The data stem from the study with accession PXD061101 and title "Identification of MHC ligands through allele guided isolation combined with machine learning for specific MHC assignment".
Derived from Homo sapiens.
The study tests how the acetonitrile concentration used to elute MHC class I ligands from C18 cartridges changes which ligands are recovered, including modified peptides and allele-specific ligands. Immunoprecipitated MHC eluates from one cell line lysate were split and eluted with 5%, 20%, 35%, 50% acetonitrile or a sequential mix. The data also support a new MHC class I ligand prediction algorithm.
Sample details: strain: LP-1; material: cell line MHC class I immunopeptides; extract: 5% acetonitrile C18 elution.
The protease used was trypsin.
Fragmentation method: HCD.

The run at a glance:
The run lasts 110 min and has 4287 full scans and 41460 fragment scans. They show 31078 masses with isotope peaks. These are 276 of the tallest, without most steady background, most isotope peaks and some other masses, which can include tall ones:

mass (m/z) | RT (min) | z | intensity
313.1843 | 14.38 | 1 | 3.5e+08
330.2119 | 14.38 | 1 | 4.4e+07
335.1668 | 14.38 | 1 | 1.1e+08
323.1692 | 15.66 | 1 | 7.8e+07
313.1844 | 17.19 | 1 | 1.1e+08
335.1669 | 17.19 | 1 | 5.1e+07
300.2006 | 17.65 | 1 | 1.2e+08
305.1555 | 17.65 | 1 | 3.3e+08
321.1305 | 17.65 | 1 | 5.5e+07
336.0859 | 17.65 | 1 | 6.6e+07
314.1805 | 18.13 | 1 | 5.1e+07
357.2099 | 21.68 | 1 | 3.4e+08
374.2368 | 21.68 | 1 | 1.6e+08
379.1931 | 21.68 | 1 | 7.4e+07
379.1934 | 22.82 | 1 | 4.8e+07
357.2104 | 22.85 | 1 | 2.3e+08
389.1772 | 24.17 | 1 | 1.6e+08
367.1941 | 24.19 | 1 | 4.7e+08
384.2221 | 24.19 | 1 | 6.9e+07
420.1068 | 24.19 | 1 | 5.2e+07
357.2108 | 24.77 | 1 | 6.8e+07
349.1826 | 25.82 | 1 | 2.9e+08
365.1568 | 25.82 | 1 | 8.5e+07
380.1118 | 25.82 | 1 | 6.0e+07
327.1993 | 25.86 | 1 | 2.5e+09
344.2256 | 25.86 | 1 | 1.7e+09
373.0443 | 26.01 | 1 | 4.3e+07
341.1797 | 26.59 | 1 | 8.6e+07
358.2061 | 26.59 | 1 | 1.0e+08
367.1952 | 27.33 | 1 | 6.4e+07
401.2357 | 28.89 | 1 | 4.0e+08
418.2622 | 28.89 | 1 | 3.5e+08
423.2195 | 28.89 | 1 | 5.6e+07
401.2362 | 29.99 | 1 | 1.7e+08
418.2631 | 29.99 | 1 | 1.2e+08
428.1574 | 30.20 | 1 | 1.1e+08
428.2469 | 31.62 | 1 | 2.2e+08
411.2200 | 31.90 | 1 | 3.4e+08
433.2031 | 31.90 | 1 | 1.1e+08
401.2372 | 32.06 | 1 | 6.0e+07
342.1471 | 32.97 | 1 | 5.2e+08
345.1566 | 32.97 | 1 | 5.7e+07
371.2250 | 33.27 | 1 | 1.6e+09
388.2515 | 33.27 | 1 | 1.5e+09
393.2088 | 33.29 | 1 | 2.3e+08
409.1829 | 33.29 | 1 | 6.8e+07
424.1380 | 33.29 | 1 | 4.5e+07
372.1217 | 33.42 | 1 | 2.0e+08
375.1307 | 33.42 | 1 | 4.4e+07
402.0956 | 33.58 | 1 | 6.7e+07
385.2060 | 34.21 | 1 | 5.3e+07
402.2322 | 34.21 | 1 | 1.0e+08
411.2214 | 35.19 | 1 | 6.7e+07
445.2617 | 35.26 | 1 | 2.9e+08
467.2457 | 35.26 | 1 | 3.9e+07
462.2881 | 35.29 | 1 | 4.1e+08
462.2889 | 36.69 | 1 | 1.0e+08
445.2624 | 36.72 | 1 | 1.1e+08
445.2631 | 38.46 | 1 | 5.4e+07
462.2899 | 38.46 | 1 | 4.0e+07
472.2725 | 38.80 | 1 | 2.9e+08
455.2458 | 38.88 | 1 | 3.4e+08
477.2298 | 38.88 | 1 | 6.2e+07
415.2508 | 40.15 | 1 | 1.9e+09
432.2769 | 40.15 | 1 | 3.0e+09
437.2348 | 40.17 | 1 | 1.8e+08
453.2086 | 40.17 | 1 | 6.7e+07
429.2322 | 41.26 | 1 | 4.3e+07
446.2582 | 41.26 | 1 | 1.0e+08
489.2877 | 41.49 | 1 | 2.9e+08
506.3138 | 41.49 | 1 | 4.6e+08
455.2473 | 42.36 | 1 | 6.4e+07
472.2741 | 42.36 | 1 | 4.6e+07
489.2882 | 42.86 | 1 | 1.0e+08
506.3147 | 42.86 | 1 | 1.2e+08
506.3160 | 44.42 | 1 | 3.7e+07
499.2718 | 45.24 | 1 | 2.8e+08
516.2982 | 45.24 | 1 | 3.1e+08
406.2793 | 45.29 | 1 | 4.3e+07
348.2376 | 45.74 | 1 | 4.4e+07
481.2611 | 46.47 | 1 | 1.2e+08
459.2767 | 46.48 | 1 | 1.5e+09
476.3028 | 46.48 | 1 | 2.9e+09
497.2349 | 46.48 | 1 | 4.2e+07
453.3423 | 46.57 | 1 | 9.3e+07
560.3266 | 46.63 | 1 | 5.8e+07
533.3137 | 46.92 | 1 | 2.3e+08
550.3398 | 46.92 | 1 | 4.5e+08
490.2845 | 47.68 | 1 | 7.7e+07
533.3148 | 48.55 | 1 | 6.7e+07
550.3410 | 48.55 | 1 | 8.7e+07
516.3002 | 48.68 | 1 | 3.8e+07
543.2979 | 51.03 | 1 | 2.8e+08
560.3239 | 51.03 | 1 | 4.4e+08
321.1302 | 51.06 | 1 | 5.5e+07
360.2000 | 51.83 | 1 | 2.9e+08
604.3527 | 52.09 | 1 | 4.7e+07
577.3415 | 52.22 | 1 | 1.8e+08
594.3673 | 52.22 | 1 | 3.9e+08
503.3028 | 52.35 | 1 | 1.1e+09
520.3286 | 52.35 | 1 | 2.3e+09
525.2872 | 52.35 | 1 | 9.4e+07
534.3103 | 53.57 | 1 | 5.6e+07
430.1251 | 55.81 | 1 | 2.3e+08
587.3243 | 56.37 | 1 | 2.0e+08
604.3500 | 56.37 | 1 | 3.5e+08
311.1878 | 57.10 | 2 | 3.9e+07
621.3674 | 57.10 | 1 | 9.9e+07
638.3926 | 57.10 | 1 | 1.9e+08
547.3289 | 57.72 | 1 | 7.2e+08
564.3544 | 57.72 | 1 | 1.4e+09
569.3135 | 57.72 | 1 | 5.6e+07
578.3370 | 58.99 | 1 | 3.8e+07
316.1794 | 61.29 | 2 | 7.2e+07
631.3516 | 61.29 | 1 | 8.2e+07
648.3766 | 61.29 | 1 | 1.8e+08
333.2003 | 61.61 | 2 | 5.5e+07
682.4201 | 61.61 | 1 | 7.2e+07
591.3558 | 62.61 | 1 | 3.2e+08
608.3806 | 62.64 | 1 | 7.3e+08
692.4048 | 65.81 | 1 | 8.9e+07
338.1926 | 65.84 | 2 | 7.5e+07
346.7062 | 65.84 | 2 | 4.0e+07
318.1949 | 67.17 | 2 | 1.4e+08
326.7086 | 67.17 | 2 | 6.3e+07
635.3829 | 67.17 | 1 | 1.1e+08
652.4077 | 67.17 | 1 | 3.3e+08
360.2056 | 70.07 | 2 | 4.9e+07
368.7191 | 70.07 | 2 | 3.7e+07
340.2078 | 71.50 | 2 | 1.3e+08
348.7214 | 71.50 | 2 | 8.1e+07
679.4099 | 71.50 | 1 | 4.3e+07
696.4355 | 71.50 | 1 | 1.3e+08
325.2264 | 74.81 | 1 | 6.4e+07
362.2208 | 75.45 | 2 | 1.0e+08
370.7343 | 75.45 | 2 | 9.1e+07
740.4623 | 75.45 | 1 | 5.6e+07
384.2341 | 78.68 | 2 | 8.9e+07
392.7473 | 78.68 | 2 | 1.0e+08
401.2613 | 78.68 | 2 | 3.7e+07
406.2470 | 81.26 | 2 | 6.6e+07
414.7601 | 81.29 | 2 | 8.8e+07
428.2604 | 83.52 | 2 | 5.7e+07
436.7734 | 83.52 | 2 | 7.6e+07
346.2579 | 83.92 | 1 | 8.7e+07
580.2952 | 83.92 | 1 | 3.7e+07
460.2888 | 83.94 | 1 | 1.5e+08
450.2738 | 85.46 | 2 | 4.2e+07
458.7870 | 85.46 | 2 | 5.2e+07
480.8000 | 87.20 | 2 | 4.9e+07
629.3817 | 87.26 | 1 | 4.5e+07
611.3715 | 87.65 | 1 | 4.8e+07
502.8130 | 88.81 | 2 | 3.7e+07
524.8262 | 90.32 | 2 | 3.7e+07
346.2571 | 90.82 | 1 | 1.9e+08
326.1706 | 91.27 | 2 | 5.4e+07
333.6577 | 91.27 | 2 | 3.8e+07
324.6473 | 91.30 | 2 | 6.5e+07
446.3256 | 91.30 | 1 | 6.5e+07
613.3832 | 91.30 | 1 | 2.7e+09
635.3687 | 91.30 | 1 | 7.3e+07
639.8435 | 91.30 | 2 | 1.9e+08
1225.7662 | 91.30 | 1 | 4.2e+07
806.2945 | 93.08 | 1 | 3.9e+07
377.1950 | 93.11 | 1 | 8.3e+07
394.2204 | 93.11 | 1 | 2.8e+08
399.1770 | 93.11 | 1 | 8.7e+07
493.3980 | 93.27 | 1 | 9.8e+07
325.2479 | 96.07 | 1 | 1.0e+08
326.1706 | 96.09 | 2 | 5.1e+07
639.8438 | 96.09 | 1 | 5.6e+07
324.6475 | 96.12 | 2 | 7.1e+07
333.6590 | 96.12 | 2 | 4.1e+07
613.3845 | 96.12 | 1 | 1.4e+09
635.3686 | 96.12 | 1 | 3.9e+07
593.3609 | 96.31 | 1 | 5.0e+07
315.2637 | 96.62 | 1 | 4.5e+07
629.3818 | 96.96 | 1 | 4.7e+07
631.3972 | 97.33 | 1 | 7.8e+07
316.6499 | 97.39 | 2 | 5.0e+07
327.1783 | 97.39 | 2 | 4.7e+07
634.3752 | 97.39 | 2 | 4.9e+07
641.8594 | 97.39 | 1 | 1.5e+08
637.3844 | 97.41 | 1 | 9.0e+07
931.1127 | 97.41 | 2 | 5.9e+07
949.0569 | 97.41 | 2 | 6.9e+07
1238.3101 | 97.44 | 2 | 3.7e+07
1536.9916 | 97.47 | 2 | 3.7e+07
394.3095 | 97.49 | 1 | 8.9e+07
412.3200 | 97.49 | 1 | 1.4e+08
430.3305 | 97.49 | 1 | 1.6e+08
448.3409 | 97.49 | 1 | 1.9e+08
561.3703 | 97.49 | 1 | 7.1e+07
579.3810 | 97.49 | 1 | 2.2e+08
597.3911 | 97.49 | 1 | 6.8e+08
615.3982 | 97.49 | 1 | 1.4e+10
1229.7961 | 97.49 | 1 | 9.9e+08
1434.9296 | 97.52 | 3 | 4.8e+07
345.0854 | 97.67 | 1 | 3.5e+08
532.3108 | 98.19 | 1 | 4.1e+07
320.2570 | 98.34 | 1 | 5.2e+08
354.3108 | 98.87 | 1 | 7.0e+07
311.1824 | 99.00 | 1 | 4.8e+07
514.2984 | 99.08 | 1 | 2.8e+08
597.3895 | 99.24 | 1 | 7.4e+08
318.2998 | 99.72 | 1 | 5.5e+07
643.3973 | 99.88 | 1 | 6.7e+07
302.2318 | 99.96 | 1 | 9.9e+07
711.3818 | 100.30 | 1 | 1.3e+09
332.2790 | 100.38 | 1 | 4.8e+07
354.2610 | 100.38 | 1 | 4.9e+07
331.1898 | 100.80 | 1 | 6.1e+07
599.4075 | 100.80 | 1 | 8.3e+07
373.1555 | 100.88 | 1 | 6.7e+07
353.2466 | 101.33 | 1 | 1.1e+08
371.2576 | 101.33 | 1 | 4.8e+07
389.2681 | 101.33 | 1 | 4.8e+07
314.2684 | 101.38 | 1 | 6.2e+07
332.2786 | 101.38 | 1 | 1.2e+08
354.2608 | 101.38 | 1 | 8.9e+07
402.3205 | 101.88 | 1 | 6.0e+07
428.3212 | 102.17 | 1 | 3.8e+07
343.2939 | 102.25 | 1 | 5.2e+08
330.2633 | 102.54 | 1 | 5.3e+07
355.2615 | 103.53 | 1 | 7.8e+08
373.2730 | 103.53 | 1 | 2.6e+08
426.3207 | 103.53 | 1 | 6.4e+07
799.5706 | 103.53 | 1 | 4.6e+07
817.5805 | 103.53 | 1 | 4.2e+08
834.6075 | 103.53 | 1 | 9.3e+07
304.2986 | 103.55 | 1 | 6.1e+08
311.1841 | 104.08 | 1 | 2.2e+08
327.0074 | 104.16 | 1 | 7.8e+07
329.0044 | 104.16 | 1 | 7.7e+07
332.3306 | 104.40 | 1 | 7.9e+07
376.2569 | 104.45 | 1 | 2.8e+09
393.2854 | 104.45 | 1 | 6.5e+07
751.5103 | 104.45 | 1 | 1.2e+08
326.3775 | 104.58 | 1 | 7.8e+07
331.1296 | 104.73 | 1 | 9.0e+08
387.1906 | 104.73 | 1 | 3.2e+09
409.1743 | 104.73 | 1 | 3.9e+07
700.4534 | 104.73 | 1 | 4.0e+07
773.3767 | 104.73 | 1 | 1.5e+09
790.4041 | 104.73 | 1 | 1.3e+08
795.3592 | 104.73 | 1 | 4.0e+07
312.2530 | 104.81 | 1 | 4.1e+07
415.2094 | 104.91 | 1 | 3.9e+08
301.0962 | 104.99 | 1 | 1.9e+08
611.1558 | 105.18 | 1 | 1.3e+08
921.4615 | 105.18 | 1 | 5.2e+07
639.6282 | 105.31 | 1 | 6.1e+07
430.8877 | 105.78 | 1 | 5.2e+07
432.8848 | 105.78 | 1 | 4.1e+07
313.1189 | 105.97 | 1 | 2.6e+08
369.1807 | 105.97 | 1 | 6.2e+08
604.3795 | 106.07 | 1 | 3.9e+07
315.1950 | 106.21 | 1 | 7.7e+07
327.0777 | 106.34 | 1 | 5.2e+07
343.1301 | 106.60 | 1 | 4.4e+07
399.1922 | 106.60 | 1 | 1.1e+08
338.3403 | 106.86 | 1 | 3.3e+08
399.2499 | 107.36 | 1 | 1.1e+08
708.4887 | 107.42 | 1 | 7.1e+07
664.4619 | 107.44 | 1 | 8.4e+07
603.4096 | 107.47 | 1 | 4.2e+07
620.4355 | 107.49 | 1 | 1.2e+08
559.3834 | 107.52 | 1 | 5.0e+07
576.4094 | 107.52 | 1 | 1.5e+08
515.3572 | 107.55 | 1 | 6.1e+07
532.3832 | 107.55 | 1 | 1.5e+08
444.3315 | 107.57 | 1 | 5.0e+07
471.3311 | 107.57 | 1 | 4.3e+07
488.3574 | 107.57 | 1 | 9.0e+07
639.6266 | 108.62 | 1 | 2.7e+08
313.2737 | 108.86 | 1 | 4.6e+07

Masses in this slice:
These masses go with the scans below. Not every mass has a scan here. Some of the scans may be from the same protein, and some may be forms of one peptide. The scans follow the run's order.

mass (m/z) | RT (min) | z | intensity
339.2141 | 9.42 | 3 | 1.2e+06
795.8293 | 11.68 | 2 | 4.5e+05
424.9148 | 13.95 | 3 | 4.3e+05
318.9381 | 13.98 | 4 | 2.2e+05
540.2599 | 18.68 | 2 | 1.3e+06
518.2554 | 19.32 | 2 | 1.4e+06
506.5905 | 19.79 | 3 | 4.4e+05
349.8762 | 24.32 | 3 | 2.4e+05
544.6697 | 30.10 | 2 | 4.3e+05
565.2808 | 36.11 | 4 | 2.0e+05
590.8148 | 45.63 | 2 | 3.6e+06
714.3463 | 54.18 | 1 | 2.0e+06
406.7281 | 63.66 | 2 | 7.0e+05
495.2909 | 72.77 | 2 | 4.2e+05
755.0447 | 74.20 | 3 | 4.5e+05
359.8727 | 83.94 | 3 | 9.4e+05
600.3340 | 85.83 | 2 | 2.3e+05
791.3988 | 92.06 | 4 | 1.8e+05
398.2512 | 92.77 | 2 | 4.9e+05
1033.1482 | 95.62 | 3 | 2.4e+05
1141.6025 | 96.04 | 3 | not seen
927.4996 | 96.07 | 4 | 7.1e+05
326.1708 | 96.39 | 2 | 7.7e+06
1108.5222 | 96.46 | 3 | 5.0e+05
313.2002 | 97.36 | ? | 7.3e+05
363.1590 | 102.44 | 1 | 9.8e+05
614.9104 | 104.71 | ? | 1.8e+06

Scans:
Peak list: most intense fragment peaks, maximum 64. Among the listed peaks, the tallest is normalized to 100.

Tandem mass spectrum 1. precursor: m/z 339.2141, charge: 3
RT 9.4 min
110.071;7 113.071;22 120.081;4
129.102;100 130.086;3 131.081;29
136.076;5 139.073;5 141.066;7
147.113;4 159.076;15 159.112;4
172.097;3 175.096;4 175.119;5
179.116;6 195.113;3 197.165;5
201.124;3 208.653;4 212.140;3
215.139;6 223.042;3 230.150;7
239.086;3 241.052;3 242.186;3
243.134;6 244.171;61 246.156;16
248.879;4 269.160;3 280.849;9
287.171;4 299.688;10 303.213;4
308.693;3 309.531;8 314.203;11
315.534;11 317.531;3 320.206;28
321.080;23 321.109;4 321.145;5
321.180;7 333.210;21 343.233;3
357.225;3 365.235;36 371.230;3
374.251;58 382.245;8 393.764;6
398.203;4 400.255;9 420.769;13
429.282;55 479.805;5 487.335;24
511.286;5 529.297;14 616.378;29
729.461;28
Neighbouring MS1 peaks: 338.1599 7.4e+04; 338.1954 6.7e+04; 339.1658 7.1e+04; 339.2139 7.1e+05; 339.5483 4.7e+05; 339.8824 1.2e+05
Ions assigned: 429.282 [y7++] | 365.235 [y6++] | 616.378 [y5] | 131.081 [a2] | 729.461 [y6] | 333.210 [precursor-H2O+++] | 159.076 [b2] | 420.769 [y7-NH3++] | 315.534 [y8+++] | 299.688 [y5-H2O++] | 400.255 [b4] | 382.245 [b4-H2O] | 141.066 [b2-H2O] | 175.119 [y1] | 287.171 [b3] | 269.160 [b3-H2O] | 308.693 [y5++] | 343.233 [int KLT]
Candidate sequences: {"ASKLTQVLR": "45%", "GTKREAILK": "15%", "TGKLNLLTR": "5%", "none of these": "35%"}
From: Kinesin-like protein KIF2A (KIF2A, O00139), if the peptide is right

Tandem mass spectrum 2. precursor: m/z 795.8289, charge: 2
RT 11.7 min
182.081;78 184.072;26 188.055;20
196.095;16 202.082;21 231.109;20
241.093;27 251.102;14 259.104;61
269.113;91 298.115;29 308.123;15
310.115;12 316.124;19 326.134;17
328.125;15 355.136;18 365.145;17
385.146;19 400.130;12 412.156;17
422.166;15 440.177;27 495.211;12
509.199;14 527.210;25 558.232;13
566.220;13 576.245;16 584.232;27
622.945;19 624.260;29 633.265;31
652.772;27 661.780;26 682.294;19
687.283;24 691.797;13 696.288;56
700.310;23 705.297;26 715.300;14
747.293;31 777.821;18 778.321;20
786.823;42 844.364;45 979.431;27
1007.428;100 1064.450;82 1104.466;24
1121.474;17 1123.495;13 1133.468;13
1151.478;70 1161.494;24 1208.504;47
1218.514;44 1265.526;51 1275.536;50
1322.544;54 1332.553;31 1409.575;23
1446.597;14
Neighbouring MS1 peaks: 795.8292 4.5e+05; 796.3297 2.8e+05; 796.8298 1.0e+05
Ions assigned: 259.104 [b4] | 1275.536 [y15] | 1218.514 [y14] | 786.823 [precursor-H2O++] | 1332.553 [y16] | 298.115 [b5-H2O] | 241.093 [b4-H2O] | 1161.494 [y13] | 231.109 [a4] | 316.124 [b5] | 355.136 [b6-H2O] | 412.156 [b7-H2O] | 558.232 [b9]
Candidate sequences: {"GGGSGGGAGGAGGGVTEEQE": "40%", "none of these": "60%"}
From: Transcription factor JunB (JUNB, P17275), if the peptide is right

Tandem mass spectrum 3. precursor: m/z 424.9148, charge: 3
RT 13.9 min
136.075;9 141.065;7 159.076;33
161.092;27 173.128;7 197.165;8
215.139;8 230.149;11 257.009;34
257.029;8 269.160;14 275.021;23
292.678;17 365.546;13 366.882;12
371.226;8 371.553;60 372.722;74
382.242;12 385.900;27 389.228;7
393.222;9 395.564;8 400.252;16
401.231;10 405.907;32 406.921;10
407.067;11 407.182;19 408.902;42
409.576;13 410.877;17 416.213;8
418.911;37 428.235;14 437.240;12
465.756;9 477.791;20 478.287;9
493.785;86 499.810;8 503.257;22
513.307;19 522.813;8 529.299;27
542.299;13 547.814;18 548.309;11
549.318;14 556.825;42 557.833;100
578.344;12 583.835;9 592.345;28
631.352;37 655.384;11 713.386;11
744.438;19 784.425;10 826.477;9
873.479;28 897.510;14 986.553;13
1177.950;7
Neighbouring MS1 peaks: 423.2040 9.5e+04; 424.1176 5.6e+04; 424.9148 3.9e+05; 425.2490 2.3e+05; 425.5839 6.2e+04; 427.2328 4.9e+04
Ions assigned: 493.785 [y8++] | 372.722 [y6++] | 418.911 [precursor-NH3+++] | 631.352 [y5] | 873.479 [y7] | 529.299 [y9++] | 744.438 [y6] | 428.235 [y7-H2O++] | 437.240 [y7++] | 215.139 [b2]
Candidate sequences: {"LTALEINQITR with an M+1 precursor": "95%"}
From: WD repeat-containing protein 35 (WDR35, Q9P2L0)

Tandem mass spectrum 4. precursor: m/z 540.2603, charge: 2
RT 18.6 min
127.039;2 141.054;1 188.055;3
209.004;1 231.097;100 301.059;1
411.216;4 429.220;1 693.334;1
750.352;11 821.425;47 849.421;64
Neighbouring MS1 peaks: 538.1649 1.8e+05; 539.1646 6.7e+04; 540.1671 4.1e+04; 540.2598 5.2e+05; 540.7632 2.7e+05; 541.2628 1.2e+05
Ions assigned: -
Candidate sequences: unassigned

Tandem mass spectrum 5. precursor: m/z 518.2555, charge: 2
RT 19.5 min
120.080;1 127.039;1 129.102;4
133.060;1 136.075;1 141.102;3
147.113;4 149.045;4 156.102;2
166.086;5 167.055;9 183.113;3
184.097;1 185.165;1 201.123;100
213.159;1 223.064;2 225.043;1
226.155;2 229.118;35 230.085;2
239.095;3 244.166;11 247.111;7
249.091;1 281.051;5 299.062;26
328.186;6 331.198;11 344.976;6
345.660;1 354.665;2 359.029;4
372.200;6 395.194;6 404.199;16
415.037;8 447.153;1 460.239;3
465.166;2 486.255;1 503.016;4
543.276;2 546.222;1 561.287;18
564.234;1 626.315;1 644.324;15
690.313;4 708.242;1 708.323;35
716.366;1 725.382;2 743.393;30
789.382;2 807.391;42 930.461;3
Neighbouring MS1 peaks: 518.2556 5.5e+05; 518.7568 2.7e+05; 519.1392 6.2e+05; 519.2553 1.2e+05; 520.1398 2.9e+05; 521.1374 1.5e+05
Ions assigned: 201.123 [a2] | 807.391 [y7] | 708.323 [y6] | 229.118 [b2] | 743.393 [y7-CH4SO] | 404.199 [y7++] | 644.324 [y6-CH4SO] | 372.200 [y7-CH4SO++] | 395.194 [y7-H2O++] | 328.186 [b3] | 129.102 [y1-H2O] | 690.313 [y6-H2O] | 147.113 [y1] | 354.665 [y6++] | 789.382 [y7-H2O] | 345.660 [y6-H2O++] | 486.255 [precursor-CH4SO++]
Candidate sequences: {"IDVDGM(ox)ELK": "75%", "none of these": "25%"}
From: FYVE, RhoGEF and PH domain-containing protein 1 (FGD1, P98174), if the peptide is right

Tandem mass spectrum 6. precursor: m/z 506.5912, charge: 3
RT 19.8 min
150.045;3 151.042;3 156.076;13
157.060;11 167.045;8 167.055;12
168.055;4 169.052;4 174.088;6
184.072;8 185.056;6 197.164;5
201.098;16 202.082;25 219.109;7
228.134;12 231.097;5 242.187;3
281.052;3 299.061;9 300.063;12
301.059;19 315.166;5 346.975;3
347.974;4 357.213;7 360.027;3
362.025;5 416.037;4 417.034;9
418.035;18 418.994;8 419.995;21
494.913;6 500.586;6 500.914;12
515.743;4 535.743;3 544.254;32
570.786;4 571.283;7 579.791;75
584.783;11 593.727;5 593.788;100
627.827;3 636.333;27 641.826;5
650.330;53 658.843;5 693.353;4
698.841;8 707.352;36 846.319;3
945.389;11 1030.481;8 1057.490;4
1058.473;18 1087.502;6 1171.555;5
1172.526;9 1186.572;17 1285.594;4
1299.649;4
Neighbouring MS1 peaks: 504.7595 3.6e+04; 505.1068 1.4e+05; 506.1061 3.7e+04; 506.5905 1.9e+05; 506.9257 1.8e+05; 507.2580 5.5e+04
Ions assigned: 650.330 [b6] | 544.254 [y11++] | 636.333 [y6] | 584.783 [b12++] | 1087.502 [y11] | 693.353 [y7] | 535.743 [y11-NH3++]
Candidate sequences: {"GMKLYGSSGISSMAK with an M+1 precursor": "30%", "none of these": "70%"}
From: Protocadherin Fat 1 (FAT1, Q14517), if the peptide is right

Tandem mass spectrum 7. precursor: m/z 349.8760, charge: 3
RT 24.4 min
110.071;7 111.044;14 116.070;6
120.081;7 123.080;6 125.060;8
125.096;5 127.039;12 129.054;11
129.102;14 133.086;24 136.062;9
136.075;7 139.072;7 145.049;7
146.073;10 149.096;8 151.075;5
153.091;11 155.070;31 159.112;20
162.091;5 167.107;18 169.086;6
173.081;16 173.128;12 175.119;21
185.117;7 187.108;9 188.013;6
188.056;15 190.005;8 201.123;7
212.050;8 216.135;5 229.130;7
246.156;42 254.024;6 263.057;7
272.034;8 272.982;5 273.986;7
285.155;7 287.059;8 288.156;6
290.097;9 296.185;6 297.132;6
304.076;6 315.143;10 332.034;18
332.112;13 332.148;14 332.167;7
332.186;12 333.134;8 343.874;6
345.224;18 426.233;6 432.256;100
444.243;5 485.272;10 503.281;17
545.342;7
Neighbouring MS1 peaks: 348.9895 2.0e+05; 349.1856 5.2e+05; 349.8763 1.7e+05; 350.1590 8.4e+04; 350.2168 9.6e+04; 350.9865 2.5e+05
Ions assigned: 432.256 [y4] | 246.156 [y2] | 175.119 [y1] | 345.224 [y3] | 503.281 [b5] | 485.272 [b5-H2O] | 545.342 [y5] | 229.130 [y2-NH3] | 285.155 [b3-H2O] | 343.874 [precursor-H2O+++] | 288.156 [int SIS] | 216.135 [b2]
Candidate sequences: {"SKSISISVAR": "99%"}
From: Keratin, type II cytoskeletal 1 (KRT1, P04264) (or a close relative), a common contaminant

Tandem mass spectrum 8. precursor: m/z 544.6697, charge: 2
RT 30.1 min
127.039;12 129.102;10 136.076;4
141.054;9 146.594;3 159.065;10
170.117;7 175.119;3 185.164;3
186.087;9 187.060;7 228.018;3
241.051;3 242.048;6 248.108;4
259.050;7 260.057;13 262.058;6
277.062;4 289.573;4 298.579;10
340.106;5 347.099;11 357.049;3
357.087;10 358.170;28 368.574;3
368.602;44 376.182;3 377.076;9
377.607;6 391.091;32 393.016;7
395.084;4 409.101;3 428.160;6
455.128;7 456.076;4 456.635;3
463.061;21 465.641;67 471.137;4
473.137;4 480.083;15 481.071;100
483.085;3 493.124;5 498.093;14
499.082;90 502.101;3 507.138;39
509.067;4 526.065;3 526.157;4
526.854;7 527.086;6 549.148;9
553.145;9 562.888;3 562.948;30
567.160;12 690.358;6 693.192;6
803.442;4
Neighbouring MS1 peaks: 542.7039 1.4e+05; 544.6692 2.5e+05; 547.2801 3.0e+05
Ions assigned: -
Candidate sequences: not identified

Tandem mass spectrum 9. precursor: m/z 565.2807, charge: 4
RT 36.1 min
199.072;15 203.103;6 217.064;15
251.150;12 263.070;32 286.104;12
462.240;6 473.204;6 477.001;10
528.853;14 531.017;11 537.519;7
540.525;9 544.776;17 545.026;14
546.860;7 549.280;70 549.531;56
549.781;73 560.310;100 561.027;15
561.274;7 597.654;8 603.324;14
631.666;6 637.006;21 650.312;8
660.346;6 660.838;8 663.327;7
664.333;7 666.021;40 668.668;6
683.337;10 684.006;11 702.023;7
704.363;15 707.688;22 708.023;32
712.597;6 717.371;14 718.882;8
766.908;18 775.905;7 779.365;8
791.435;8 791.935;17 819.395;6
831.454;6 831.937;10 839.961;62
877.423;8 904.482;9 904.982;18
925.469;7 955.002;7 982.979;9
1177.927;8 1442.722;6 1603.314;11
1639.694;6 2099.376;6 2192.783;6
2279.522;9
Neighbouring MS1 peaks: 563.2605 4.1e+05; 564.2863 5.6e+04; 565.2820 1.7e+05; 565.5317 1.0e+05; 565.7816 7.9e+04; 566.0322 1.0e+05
Ions assigned: 560.310 [y13+++] | 549.781 [precursor-CH4SO++++ 2nd isotope] | 549.280 [precursor-CH4SO++++] | 839.961 [y13++] | 549.531 [precursor-CH4SO++++ isotope] | 666.021 [y16+++] | 263.070 [b2] | 637.006 [y15+++] | 904.982 [y14++ isotope] | 199.072 [b2-CH4SO] | 561.027 [precursor-NH3++++] | 704.363 [y17+++] | 603.324 [y14+++] | 286.104 [b3-CH4SO] | 904.482 [y14++] | 791.435 [y12++] | 955.002 [y15++] | 561.274 [precursor-NH3++++ isotope] | 831.454 [y13-NH3++]
Candidate sequences: {"M(ox)DSTEPPYSQK(me3)RYEEIVK": "30%", "none of these": "70%"}
From: Elongation factor 1-alpha 1 (EEF1A1, P68104) (or a close relative), if the peptide is right

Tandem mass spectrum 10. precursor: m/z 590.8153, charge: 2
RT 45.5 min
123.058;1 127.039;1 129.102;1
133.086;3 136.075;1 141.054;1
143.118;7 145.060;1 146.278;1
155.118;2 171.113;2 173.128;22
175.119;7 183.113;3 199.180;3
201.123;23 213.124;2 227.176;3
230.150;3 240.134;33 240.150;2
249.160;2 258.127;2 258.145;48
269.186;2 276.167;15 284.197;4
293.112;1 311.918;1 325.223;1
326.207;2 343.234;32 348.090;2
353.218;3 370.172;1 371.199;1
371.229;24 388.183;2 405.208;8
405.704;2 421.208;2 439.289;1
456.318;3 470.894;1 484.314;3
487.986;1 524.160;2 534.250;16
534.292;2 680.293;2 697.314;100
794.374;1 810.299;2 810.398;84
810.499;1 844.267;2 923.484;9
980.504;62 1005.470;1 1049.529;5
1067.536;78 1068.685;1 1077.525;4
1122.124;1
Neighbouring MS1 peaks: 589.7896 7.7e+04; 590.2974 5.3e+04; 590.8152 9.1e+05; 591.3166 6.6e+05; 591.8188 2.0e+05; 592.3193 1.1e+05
Ions assigned: 697.314 [y5] | 810.398 [y6] | 1067.536 [y9] | 980.504 [y8] | 258.145 [b3] | 240.134 [b3-H2O] | 343.234 [a4] | 371.229 [b4] | 201.123 [b2] | 173.128 [a2] | 534.250 [y4] | 276.167 [y2] | 923.484 [y7] | 405.208 [y3] | 143.118 [int GL-CO] | 175.119 [y1] | 1049.529 [y9-H2O] | 284.197 [int GLI] | 199.180 [int LI-CO] | 230.150 [a3] | 484.314 [b5] | 183.113 [b2-H2O] | 353.218 [b4-H2O] | 456.318 [a5] | 227.176 [int LI] | 680.293 [y5-NH3] | 171.113 [int GL] | 405.704 [y6++] | 388.183 [y3-NH3] | 136.075 [imm. Y] | 293.112 [int YE] | 145.060 [int SG]
Candidate sequences: {"ISGLIYEETR": "99%"}
From: Histone H4 (H4C1, P62805)

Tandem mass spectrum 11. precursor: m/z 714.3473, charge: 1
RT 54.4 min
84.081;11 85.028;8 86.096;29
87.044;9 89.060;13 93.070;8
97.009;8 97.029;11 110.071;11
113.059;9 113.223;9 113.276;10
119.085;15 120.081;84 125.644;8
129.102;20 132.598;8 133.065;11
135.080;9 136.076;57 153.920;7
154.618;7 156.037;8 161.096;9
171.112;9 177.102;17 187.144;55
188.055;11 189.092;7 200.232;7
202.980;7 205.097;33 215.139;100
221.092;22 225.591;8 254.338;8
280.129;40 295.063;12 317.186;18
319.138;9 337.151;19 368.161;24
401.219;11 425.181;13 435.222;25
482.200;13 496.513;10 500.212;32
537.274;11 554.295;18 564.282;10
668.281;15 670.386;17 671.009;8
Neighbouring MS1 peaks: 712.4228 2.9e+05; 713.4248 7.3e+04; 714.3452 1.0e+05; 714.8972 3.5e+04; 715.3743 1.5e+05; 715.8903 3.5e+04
Ions assigned: 215.139 [b2] | 120.081 [imm. F] | 136.076 [imm. Y] | 187.144 [a2] | 280.129 [y3] | 205.097 [int GF] | 500.212 [y5] | 86.096 [imm. L/I] | 435.222 [b4] | 368.161 [int YGF] | 221.092 [int YG] | 337.151 [y4] | 177.102 [int GF-CO] | 425.181 [int YGFG] | 564.282 [b5-H2O] | 319.138 [y4-H2O]
Candidate sequences: {"TLYGFGG": "95%"}
From: Histone H4 (H4C1, P62805)

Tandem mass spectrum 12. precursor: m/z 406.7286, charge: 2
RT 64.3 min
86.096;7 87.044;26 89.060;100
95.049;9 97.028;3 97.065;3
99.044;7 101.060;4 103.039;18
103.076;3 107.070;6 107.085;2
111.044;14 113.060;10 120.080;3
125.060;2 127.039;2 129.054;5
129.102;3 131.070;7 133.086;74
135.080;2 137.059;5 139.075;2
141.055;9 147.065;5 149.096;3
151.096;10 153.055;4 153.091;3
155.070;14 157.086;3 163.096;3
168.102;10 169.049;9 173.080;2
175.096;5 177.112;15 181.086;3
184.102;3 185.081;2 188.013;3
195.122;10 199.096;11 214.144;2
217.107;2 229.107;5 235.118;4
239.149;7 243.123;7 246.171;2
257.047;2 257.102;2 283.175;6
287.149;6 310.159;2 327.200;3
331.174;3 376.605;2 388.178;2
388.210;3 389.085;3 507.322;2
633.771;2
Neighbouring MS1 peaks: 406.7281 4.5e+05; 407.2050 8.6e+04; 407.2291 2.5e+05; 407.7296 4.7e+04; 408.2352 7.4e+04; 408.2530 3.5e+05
Ions assigned: -
Candidate sequences: not identified

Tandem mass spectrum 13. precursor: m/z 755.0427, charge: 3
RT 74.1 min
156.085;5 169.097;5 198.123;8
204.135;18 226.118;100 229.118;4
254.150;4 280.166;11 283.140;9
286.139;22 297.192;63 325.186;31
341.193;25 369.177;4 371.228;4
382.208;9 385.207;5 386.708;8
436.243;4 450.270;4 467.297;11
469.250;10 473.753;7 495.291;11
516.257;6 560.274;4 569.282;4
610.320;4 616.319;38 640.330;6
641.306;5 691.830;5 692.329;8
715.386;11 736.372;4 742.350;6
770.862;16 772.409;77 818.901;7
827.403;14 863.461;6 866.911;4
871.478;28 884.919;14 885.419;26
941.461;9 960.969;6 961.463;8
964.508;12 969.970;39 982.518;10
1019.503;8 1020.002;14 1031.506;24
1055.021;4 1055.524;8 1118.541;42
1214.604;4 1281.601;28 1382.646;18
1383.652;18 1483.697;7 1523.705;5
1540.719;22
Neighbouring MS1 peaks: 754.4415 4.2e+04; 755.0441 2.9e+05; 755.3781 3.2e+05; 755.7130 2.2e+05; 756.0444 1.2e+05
Ions assigned: 226.118 [b3] | 772.409 [y7] | 297.192 [a4] | 1118.541 [y10] | 969.970 [y18++] | 616.319 [y5] | 325.186 [b4] | 871.478 [y8] | 1281.601 [y11] | 885.419 [y16++ isotope] | 341.193 [y3] | 1031.506 [y9] | 1540.719 [y14] | 286.139 [int GID] | 204.135 [y2] | 1383.652 [y12 isotope] | 1382.646 [y12] | 770.862 [y14++] | 827.403 [y15++] | 884.919 [y16++] | 1020.002 [y19++ isotope] | 964.508 [b11-H2O] | 715.386 [y6] | 495.291 [b6] | 467.297 [a6] | 982.518 [b11] | 469.250 [y4] | 382.208 [b5] | 941.461 [y17++] | 198.123 [a3] | 386.708 [y7++] | 1055.524 [y20++ isotope] | 1019.503 [y19++] | 692.329 [y12++ isotope] | 961.463 [y18-NH3++] | 1483.697 [y13] | 863.461 [b10-H2O] | 516.257 [y9++] | 742.350 [y13++] | 960.969 [y18-H2O++] | 691.830 [y12++] | 385.207 [int VGID] | 169.097 [int PA] | 641.306 [y11++] | 1523.705 [y14-NH3] | 229.118 [int ID] | 1055.021 [y20++] | 1214.604 [b13-H2O] | 610.320 [b7] | 436.243 [y8++]
Candidate sequences: {"GPAVGIDLGTTYSC(cam)VGVFQHGK": "99%"}
From: Heat shock cognate 71 kDa protein (HSPA8, P11142)

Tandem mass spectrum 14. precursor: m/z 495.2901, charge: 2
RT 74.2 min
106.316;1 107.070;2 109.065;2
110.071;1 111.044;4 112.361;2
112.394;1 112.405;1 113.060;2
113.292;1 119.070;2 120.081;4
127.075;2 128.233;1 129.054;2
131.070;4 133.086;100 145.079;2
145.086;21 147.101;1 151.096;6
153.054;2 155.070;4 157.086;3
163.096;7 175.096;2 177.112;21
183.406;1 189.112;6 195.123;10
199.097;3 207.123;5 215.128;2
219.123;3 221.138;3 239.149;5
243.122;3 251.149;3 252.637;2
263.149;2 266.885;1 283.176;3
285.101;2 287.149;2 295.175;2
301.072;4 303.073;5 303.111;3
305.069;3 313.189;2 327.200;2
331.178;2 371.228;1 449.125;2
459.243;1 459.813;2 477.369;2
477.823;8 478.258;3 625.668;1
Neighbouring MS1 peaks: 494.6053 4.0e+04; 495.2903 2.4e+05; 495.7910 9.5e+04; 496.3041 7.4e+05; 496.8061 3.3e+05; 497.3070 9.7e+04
Ions assigned: -
Candidate sequences: no reliable match

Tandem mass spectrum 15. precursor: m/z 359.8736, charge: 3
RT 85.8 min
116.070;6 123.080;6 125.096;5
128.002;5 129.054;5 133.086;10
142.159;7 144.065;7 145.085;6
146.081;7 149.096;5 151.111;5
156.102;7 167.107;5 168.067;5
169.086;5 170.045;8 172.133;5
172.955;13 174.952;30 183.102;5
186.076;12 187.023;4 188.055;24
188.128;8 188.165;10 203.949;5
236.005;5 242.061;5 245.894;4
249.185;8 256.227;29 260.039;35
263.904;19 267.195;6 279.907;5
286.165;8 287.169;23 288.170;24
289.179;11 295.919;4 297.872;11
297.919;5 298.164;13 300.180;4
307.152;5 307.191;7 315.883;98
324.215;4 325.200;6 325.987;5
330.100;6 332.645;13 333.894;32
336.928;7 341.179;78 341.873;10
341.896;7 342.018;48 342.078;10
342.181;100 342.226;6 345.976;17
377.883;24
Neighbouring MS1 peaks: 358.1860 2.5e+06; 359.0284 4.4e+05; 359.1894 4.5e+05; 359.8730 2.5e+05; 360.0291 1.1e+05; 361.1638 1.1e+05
Ions assigned: -
Candidate sequences: unknown

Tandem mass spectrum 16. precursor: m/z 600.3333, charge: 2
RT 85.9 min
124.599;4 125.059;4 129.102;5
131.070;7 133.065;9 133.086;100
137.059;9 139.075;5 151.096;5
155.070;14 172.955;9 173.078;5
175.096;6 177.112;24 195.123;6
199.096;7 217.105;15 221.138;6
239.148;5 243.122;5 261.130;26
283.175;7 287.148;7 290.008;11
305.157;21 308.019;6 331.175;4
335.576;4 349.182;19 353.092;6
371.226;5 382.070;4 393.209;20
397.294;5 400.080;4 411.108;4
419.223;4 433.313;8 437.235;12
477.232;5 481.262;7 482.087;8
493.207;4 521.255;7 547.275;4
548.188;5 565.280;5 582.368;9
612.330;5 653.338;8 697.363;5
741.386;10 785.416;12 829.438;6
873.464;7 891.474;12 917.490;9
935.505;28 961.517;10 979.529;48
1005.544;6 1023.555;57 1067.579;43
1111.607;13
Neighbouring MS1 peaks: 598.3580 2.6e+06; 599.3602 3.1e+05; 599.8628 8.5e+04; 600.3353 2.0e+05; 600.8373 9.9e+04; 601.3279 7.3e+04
Ions assigned: -
Candidate sequences: unassigned

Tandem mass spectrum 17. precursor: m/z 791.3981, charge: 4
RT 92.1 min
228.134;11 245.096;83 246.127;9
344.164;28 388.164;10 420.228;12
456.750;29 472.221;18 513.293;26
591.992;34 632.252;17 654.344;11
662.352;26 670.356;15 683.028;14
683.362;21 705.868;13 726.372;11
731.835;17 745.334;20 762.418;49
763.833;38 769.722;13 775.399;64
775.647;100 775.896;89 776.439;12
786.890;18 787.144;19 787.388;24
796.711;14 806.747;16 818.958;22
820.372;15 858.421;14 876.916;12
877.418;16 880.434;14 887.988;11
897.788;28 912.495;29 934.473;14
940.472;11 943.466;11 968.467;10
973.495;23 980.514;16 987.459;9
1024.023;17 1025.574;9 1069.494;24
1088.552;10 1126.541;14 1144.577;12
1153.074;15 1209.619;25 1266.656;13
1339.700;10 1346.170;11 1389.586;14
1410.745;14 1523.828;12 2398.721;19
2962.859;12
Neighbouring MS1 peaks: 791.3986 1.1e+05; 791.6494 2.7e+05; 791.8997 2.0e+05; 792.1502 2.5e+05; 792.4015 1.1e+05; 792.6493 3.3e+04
Ions assigned: 775.647 [precursor-CH4SO++++ isotope] | 775.896 [precursor-CH4SO++++ 2nd isotope] | 245.096 [b2] | 775.399 [precursor-CH4SO++++] | 762.418 [y14++] | 763.833 [b13++] | 591.992 [y16+++] | 456.750 [y7++] | 912.495 [y7] | 897.788 [y24+++] | 344.164 [b3] | 513.293 [y8++] | 662.352 [y5] | 1209.619 [y22++] | 1069.494 [b20++] | 787.388 [precursor-NH3++++ isotope] | 973.495 [y26+++] | 818.958 [y15++] | 683.362 [y19+++ isotope] | 745.334 [b6] | 787.144 [precursor-NH3++++] | 786.890 [precursor-H2O++++] | 472.221 [b4] | 632.252 [b5] | 1024.023 [y19++] | 806.747 [y22+++] | 980.514 [y18++] | 877.418 [b24+++] | 1153.074 [y21++] | 670.356 [y12++] | 820.372 [b14++] | 858.421 [b7] | 1410.745 [y13] | 683.028 [y19+++] | 796.711 [b22+++] | 1389.586 [b12] | 705.868 [y13++] | 420.228 [y3] | 876.916 [b15++] | 1523.828 [y14] | 1144.577 [y21-NH3++] | 228.134 [int VQ] | 1346.170 [y24++] | 940.472 [y25+++] | 968.467 [b26+++] | 1088.552 [y20++] | 1339.700 [y12] | 388.164 [int VQC(cam)] | 1025.574 [y8] | 987.459 [b8]
Candidate sequences: {"PM(ox)VQC(cam)IIEESGEHIIAGAGELHLEIC(cam)LK": "98%"}
From: Elongation factor 2 (EEF2, P13639)

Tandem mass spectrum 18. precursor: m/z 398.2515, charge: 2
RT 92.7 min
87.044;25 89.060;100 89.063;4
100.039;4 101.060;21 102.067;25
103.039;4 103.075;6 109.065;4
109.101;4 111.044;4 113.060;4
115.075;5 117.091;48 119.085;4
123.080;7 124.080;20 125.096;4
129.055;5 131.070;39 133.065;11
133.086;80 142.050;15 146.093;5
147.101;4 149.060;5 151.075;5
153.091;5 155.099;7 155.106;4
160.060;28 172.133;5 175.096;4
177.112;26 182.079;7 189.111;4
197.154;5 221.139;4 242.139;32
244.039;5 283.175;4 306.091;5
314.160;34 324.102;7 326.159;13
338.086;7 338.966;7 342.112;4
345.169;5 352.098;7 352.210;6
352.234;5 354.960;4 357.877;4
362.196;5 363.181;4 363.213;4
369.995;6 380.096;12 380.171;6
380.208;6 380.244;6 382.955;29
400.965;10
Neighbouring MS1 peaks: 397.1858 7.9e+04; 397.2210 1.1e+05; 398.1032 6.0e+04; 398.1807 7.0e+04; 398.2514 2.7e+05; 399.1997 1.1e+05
Ions assigned: -
Candidate sequences: none found

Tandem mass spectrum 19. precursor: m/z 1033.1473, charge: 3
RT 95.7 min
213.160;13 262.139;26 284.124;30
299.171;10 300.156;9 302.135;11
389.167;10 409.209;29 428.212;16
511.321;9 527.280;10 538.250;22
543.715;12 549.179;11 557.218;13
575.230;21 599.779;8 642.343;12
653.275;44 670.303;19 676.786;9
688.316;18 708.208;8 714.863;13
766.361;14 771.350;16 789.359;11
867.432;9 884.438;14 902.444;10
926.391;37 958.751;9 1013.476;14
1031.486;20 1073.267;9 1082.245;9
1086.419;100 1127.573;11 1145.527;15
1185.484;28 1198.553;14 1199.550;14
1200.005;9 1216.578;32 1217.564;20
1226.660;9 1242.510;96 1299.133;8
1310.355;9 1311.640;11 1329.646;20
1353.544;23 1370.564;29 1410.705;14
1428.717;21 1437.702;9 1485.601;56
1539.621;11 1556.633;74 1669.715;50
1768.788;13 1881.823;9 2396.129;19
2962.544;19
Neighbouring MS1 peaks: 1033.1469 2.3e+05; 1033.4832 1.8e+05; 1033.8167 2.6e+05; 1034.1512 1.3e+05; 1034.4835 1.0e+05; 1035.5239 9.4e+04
Ions assigned: 1086.419 [y8] | 1242.510 [y10] | 1556.633 [y13] | 1485.601 [y12] | 1669.715 [y14] | 653.275 [y5] | 926.391 [y7] | 1216.578 [b13] | 284.124 [b3-H2O] | 409.209 [y3] | 1370.564 [y11] | 1185.484 [y9] | 262.139 [y2] | 1353.544 [y11-NH3] | 538.250 [y4] | 1428.717 [b15] | 575.230 [b6] | 1031.486 [b10] | 1329.646 [b14] | 670.303 [b7-H2O] | 688.316 [b7] | 771.350 [b8-H2O] | 428.212 [int LADQ] | 1145.527 [b12] | 1410.705 [b15-H2O] | 884.438 [b9-H2O] | 1199.550 [b13-H2O isotope] | 1013.476 [b10-H2O] | 1198.553 [b13-H2O] | 766.361 [y6] | 1768.788 [y15] | 213.160 [int LV] | 557.218 [b6-H2O] | 543.715 [y8++] | 789.359 [b8] | 302.135 [b3] | 1311.640 [b14-H2O] | 549.179 [int C(cam)C(cam)ID] | 1539.621 [y13-NH3] | 389.167 [b4] | 299.171 [int GGAL] | 902.444 [b9] | 300.156 [int GEL] | 676.786 [y11-H2O++]
Candidate sequences: {"DSVSGELTLEGGALVLADQGVC(cam)C(cam)IDEFDK": "99%"}
From: DNA replication licensing factor MCM7 (MCM7, P33993)

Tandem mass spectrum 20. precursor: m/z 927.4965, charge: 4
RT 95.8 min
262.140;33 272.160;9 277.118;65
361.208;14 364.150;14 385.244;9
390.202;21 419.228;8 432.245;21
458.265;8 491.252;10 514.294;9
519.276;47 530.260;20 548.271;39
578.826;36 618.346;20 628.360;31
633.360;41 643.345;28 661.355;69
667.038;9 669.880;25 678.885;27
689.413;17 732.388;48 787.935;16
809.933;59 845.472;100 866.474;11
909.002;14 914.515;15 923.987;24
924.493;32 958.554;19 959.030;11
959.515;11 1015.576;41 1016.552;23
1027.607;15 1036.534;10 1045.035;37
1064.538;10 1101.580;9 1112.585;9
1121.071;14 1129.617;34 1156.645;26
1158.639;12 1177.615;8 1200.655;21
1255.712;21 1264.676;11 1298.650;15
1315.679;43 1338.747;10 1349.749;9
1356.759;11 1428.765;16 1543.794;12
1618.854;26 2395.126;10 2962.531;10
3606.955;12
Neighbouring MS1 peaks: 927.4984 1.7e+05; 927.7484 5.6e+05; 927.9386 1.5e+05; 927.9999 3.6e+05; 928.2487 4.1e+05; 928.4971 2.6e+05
Ions assigned: 845.472 [y8] | 661.355 [b6] | 277.118 [b2] | 732.388 [y7] | 519.276 [y5] | 1315.679 [y13] | 1015.576 [y10] | 633.360 [a6] | 548.271 [b5] | 1129.617 [y11] | 262.140 [y2] | 643.345 [b6-H2O] | 390.202 [b3] | 432.245 [y4] | 1200.655 [y12] | 530.260 [b5-H2O] | 618.346 [y6] | 958.554 [y9] | 1428.765 [y14] | 787.935 [b15++] | 1298.650 [y13-NH3] | 364.150 [int TFD] | 909.002 [b17++] | 361.208 [y3] | 1543.794 [y15] | 491.252 [b4] | 1349.749 [b13] | 272.160 [int LTG] | 1112.585 [y11-NH3] | 385.244 [int LTGI]
Candidate sequences: {"FELTGIPPAPR(me)GVPQIEVTFDIDANGILNVSAVDK": "80%", "none of these": "20%"}
From: Heat shock cognate 71 kDa protein (HSPA8, P11142), if the peptide is right

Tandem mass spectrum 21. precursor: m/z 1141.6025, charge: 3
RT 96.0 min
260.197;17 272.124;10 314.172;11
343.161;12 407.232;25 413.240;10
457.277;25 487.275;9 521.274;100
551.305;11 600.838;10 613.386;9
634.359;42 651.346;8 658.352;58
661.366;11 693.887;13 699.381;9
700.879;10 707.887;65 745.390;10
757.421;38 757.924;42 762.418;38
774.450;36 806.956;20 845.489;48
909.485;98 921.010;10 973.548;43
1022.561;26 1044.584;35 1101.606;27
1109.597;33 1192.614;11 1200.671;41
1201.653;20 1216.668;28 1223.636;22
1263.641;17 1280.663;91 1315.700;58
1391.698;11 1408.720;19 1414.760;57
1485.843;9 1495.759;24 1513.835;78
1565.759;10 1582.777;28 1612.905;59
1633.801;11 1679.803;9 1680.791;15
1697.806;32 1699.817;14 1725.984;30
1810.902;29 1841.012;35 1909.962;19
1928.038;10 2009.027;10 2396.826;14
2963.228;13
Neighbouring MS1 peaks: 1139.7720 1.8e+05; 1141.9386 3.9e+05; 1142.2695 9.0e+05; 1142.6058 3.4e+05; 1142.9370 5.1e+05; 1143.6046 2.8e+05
Ions assigned: 521.274 [y4] | 909.485 [y7] | 1280.663 [y11] | 1513.835 [b14] | 707.887 [b13++] | 1612.905 [b15] | 1315.700 [b12] | 658.352 [b12++] | 1414.760 [b13] | 845.489 [b7] | 973.548 [b8] | 757.924 [b14++ isotope] | 634.359 [y5] | 1200.671 [b11] | 757.421 [b14++] | 762.418 [y6] | 774.450 [b6] | 1044.584 [b9] | 1841.012 [b17] | 1109.597 [y9] | 1697.806 [y15] | 1725.984 [b16] | 1810.902 [y16] | 1216.668 [y11-CH4SO] | 1582.777 [y14] | 1101.606 [b10] | 1022.561 [y8] | 407.232 [y3] | 457.277 [y4-CH4SO] | 1495.759 [y13] | 1223.636 [y10] | 806.956 [b15++] | 1909.962 [y17] | 1408.720 [y12] | 1263.641 [y11-NH3] | 260.197 [y2] | 1680.791 [y15-NH3] | 343.161 [int AGVD] | 314.172 [int VDV] | 1192.614 [b23-NH3++] | 1391.698 [y12-NH3] | 661.366 [b5] | 551.305 [b10++] | 1565.759 [y14-NH3] | 413.240 [int DLLA] | 1928.038 [b18] | 272.124 [int GVD] | 600.838 [b11++] | 921.010 [b17++] | 2009.027 [y18] | 745.390 [y6-NH3] | 487.275 [b8++] | 699.381 [b13-NH3++] | 1485.843 [a14] | 1679.803 [y15-H2O]
Candidate sequences: {"YRLDLLAQAGVDVVVLDSSQGNSIFQINM(ox)IK": "99%"}
From: Inosine-5'-monophosphate dehydrogenase 2 (IMPDH2, P12268)

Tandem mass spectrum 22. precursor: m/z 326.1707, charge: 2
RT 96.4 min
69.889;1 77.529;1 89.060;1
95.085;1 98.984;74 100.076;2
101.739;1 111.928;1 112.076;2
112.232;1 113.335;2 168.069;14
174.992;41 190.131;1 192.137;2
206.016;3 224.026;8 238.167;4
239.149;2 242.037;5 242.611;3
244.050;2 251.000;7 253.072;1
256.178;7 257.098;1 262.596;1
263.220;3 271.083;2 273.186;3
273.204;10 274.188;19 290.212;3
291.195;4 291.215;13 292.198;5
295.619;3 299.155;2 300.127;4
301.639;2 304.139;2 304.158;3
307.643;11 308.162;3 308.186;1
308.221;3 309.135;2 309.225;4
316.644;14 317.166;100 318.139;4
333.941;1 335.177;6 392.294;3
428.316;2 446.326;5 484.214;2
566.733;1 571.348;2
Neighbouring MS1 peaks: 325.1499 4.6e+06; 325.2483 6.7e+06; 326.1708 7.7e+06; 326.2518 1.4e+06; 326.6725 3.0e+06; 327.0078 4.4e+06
Ions assigned: -
Candidate sequences: no peptide assigned

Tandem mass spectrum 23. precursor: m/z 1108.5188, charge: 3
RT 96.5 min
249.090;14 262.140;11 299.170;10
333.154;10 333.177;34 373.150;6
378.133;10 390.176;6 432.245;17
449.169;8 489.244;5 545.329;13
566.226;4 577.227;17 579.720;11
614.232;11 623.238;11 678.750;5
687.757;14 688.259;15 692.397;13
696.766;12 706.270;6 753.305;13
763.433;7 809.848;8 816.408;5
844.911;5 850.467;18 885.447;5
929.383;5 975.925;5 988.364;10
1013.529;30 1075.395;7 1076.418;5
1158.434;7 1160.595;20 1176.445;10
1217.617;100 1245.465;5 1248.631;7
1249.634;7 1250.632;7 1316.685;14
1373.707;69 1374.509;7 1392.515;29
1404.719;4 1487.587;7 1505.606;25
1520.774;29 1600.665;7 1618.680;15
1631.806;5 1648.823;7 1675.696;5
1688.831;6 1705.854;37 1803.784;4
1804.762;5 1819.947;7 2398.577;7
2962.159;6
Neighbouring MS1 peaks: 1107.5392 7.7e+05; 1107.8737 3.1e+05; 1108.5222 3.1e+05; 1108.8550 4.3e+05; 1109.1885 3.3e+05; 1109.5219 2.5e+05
Ions assigned: 1217.617 [y11] | 1373.707 [y13] | 1705.854 [y16] | 333.177 [y3] | 1013.529 [y9] | 1520.774 [y14] | 1392.515 [b13] | 1505.606 [b14] | 1160.595 [y10] | 850.467 [y8] | 432.245 [y4] | 577.227 [b5] | 1618.680 [b15] | 688.259 [b6-H2O] | 249.090 [b2] | 1316.685 [y12] | 692.397 [y6] | 545.329 [y5] | 262.140 [y2] | 378.133 [b3] | 1176.445 [b11] | 333.154 [int GQF] | 299.170 [int IGQ] | 988.364 [b9] | 449.169 [b4] | 1158.434 [b11-H2O] | 763.433 [y7] | 1648.823 [y15] | 1487.587 [b14-H2O] | 1374.509 [b13-H2O] | 1600.665 [b15-H2O] | 1075.395 [b10] | 390.176 [int GQFG] | 706.270 [b6] | 1688.831 [y16-NH3] | 1631.806 [y15-NH3] | 816.408 [y15-NH3++] | 1675.696 [b16] | 1245.465 [b12-H2O] | 844.911 [y16-NH3++]
Candidate sequences: {"M(ox)TEAQED(-h2o)GQSTSELIGQFGVGFYSAFLVADK": "35%", "M(ox)TEAQE(-h2o)DGQSTSELIGQFGVGFYSAFLVADK": "25%", "M(ox)TEAQEDGQS(-h2o)TSELIGQFGVGFYSAFLVADK": "10%", "M(ox)TEAQEDGQST(-h2o)SELIGQFGVGFYSAFLVADK": "5%", "none of these": "25%"}
From: Endoplasmin (HSP90B1, P14625)

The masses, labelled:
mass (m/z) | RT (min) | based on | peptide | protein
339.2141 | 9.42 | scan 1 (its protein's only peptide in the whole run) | ASKLTQVLR (only a guess) | KIF2A, if the peptide is right (rests on one peptide)
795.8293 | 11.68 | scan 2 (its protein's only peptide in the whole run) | GGGSGGGAGGAGGGVTEEQE (only a guess) | JUNB, if the peptide is right (rests on one peptide)
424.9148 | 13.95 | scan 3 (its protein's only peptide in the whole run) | LTALEINQITR with an M+1 precursor | WDR35 (rests on one peptide)
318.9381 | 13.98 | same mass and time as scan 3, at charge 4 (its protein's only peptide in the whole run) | LTALEINQITR with an M+1 precursor | WDR35 (rests on one peptide)
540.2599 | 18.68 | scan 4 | unknown | -
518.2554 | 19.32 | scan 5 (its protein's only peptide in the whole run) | IDVDGM(ox)ELK (uncertain) | FGD1, if the peptide is right (rests on one peptide)
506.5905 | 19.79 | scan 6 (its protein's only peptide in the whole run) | GMKLYGSSGISSMAK with an M+1 precursor (only a guess) | FAT1, if the peptide is right (rests on one peptide)
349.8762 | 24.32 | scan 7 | SKSISISVAR | KRT1 (or a close relative), a contaminant
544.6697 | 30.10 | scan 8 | unknown | -
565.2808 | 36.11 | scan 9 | M(ox)DSTEPPYSQK(me3)RYEEIVK (only a guess) | EEF1A1 (or a close relative), if the peptide is right
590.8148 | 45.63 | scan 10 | ISGLIYEETR | H4C1
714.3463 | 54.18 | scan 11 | TLYGFGG | H4C1
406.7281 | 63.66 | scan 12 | unknown | -
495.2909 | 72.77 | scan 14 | unknown | -
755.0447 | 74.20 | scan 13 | GPAVGIDLGTTYSC(cam)VGVFQHGK | HSPA8
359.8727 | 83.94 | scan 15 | unknown | -
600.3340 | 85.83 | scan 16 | unknown | -
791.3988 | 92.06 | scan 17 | PM(ox)VQC(cam)IIEESGEHIIAGAGELHLEIC(cam)LK | EEF2
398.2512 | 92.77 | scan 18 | unknown | -
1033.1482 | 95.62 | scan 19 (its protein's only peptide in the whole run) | DSVSGELTLEGGALVLADQGVC(cam)C(cam)IDEFDK | MCM7 (rests on one peptide)
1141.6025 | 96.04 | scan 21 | YRLDLLAQAGVDVVVLDSSQGNSIFQINM(ox)IK | IMPDH2
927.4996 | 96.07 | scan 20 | FELTGIPPAPR(me)GVPQIEVTFDIDANGILNVSAVDK (uncertain) | HSPA8, if the peptide is right
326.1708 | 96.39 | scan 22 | unknown | -
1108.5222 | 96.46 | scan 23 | M(ox)TEAQED(-h2o)GQSTSELIGQFGVGFYSAFLVADK (site uncertain) | HSP90B1
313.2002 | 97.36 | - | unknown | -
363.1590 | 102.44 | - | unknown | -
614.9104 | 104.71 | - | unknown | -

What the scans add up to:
- Scans 10 and 11: 2 peptides of Histone H4 (H4C1, P62805). These scans cover residues 47-56 and 97-103 of its 103 residues.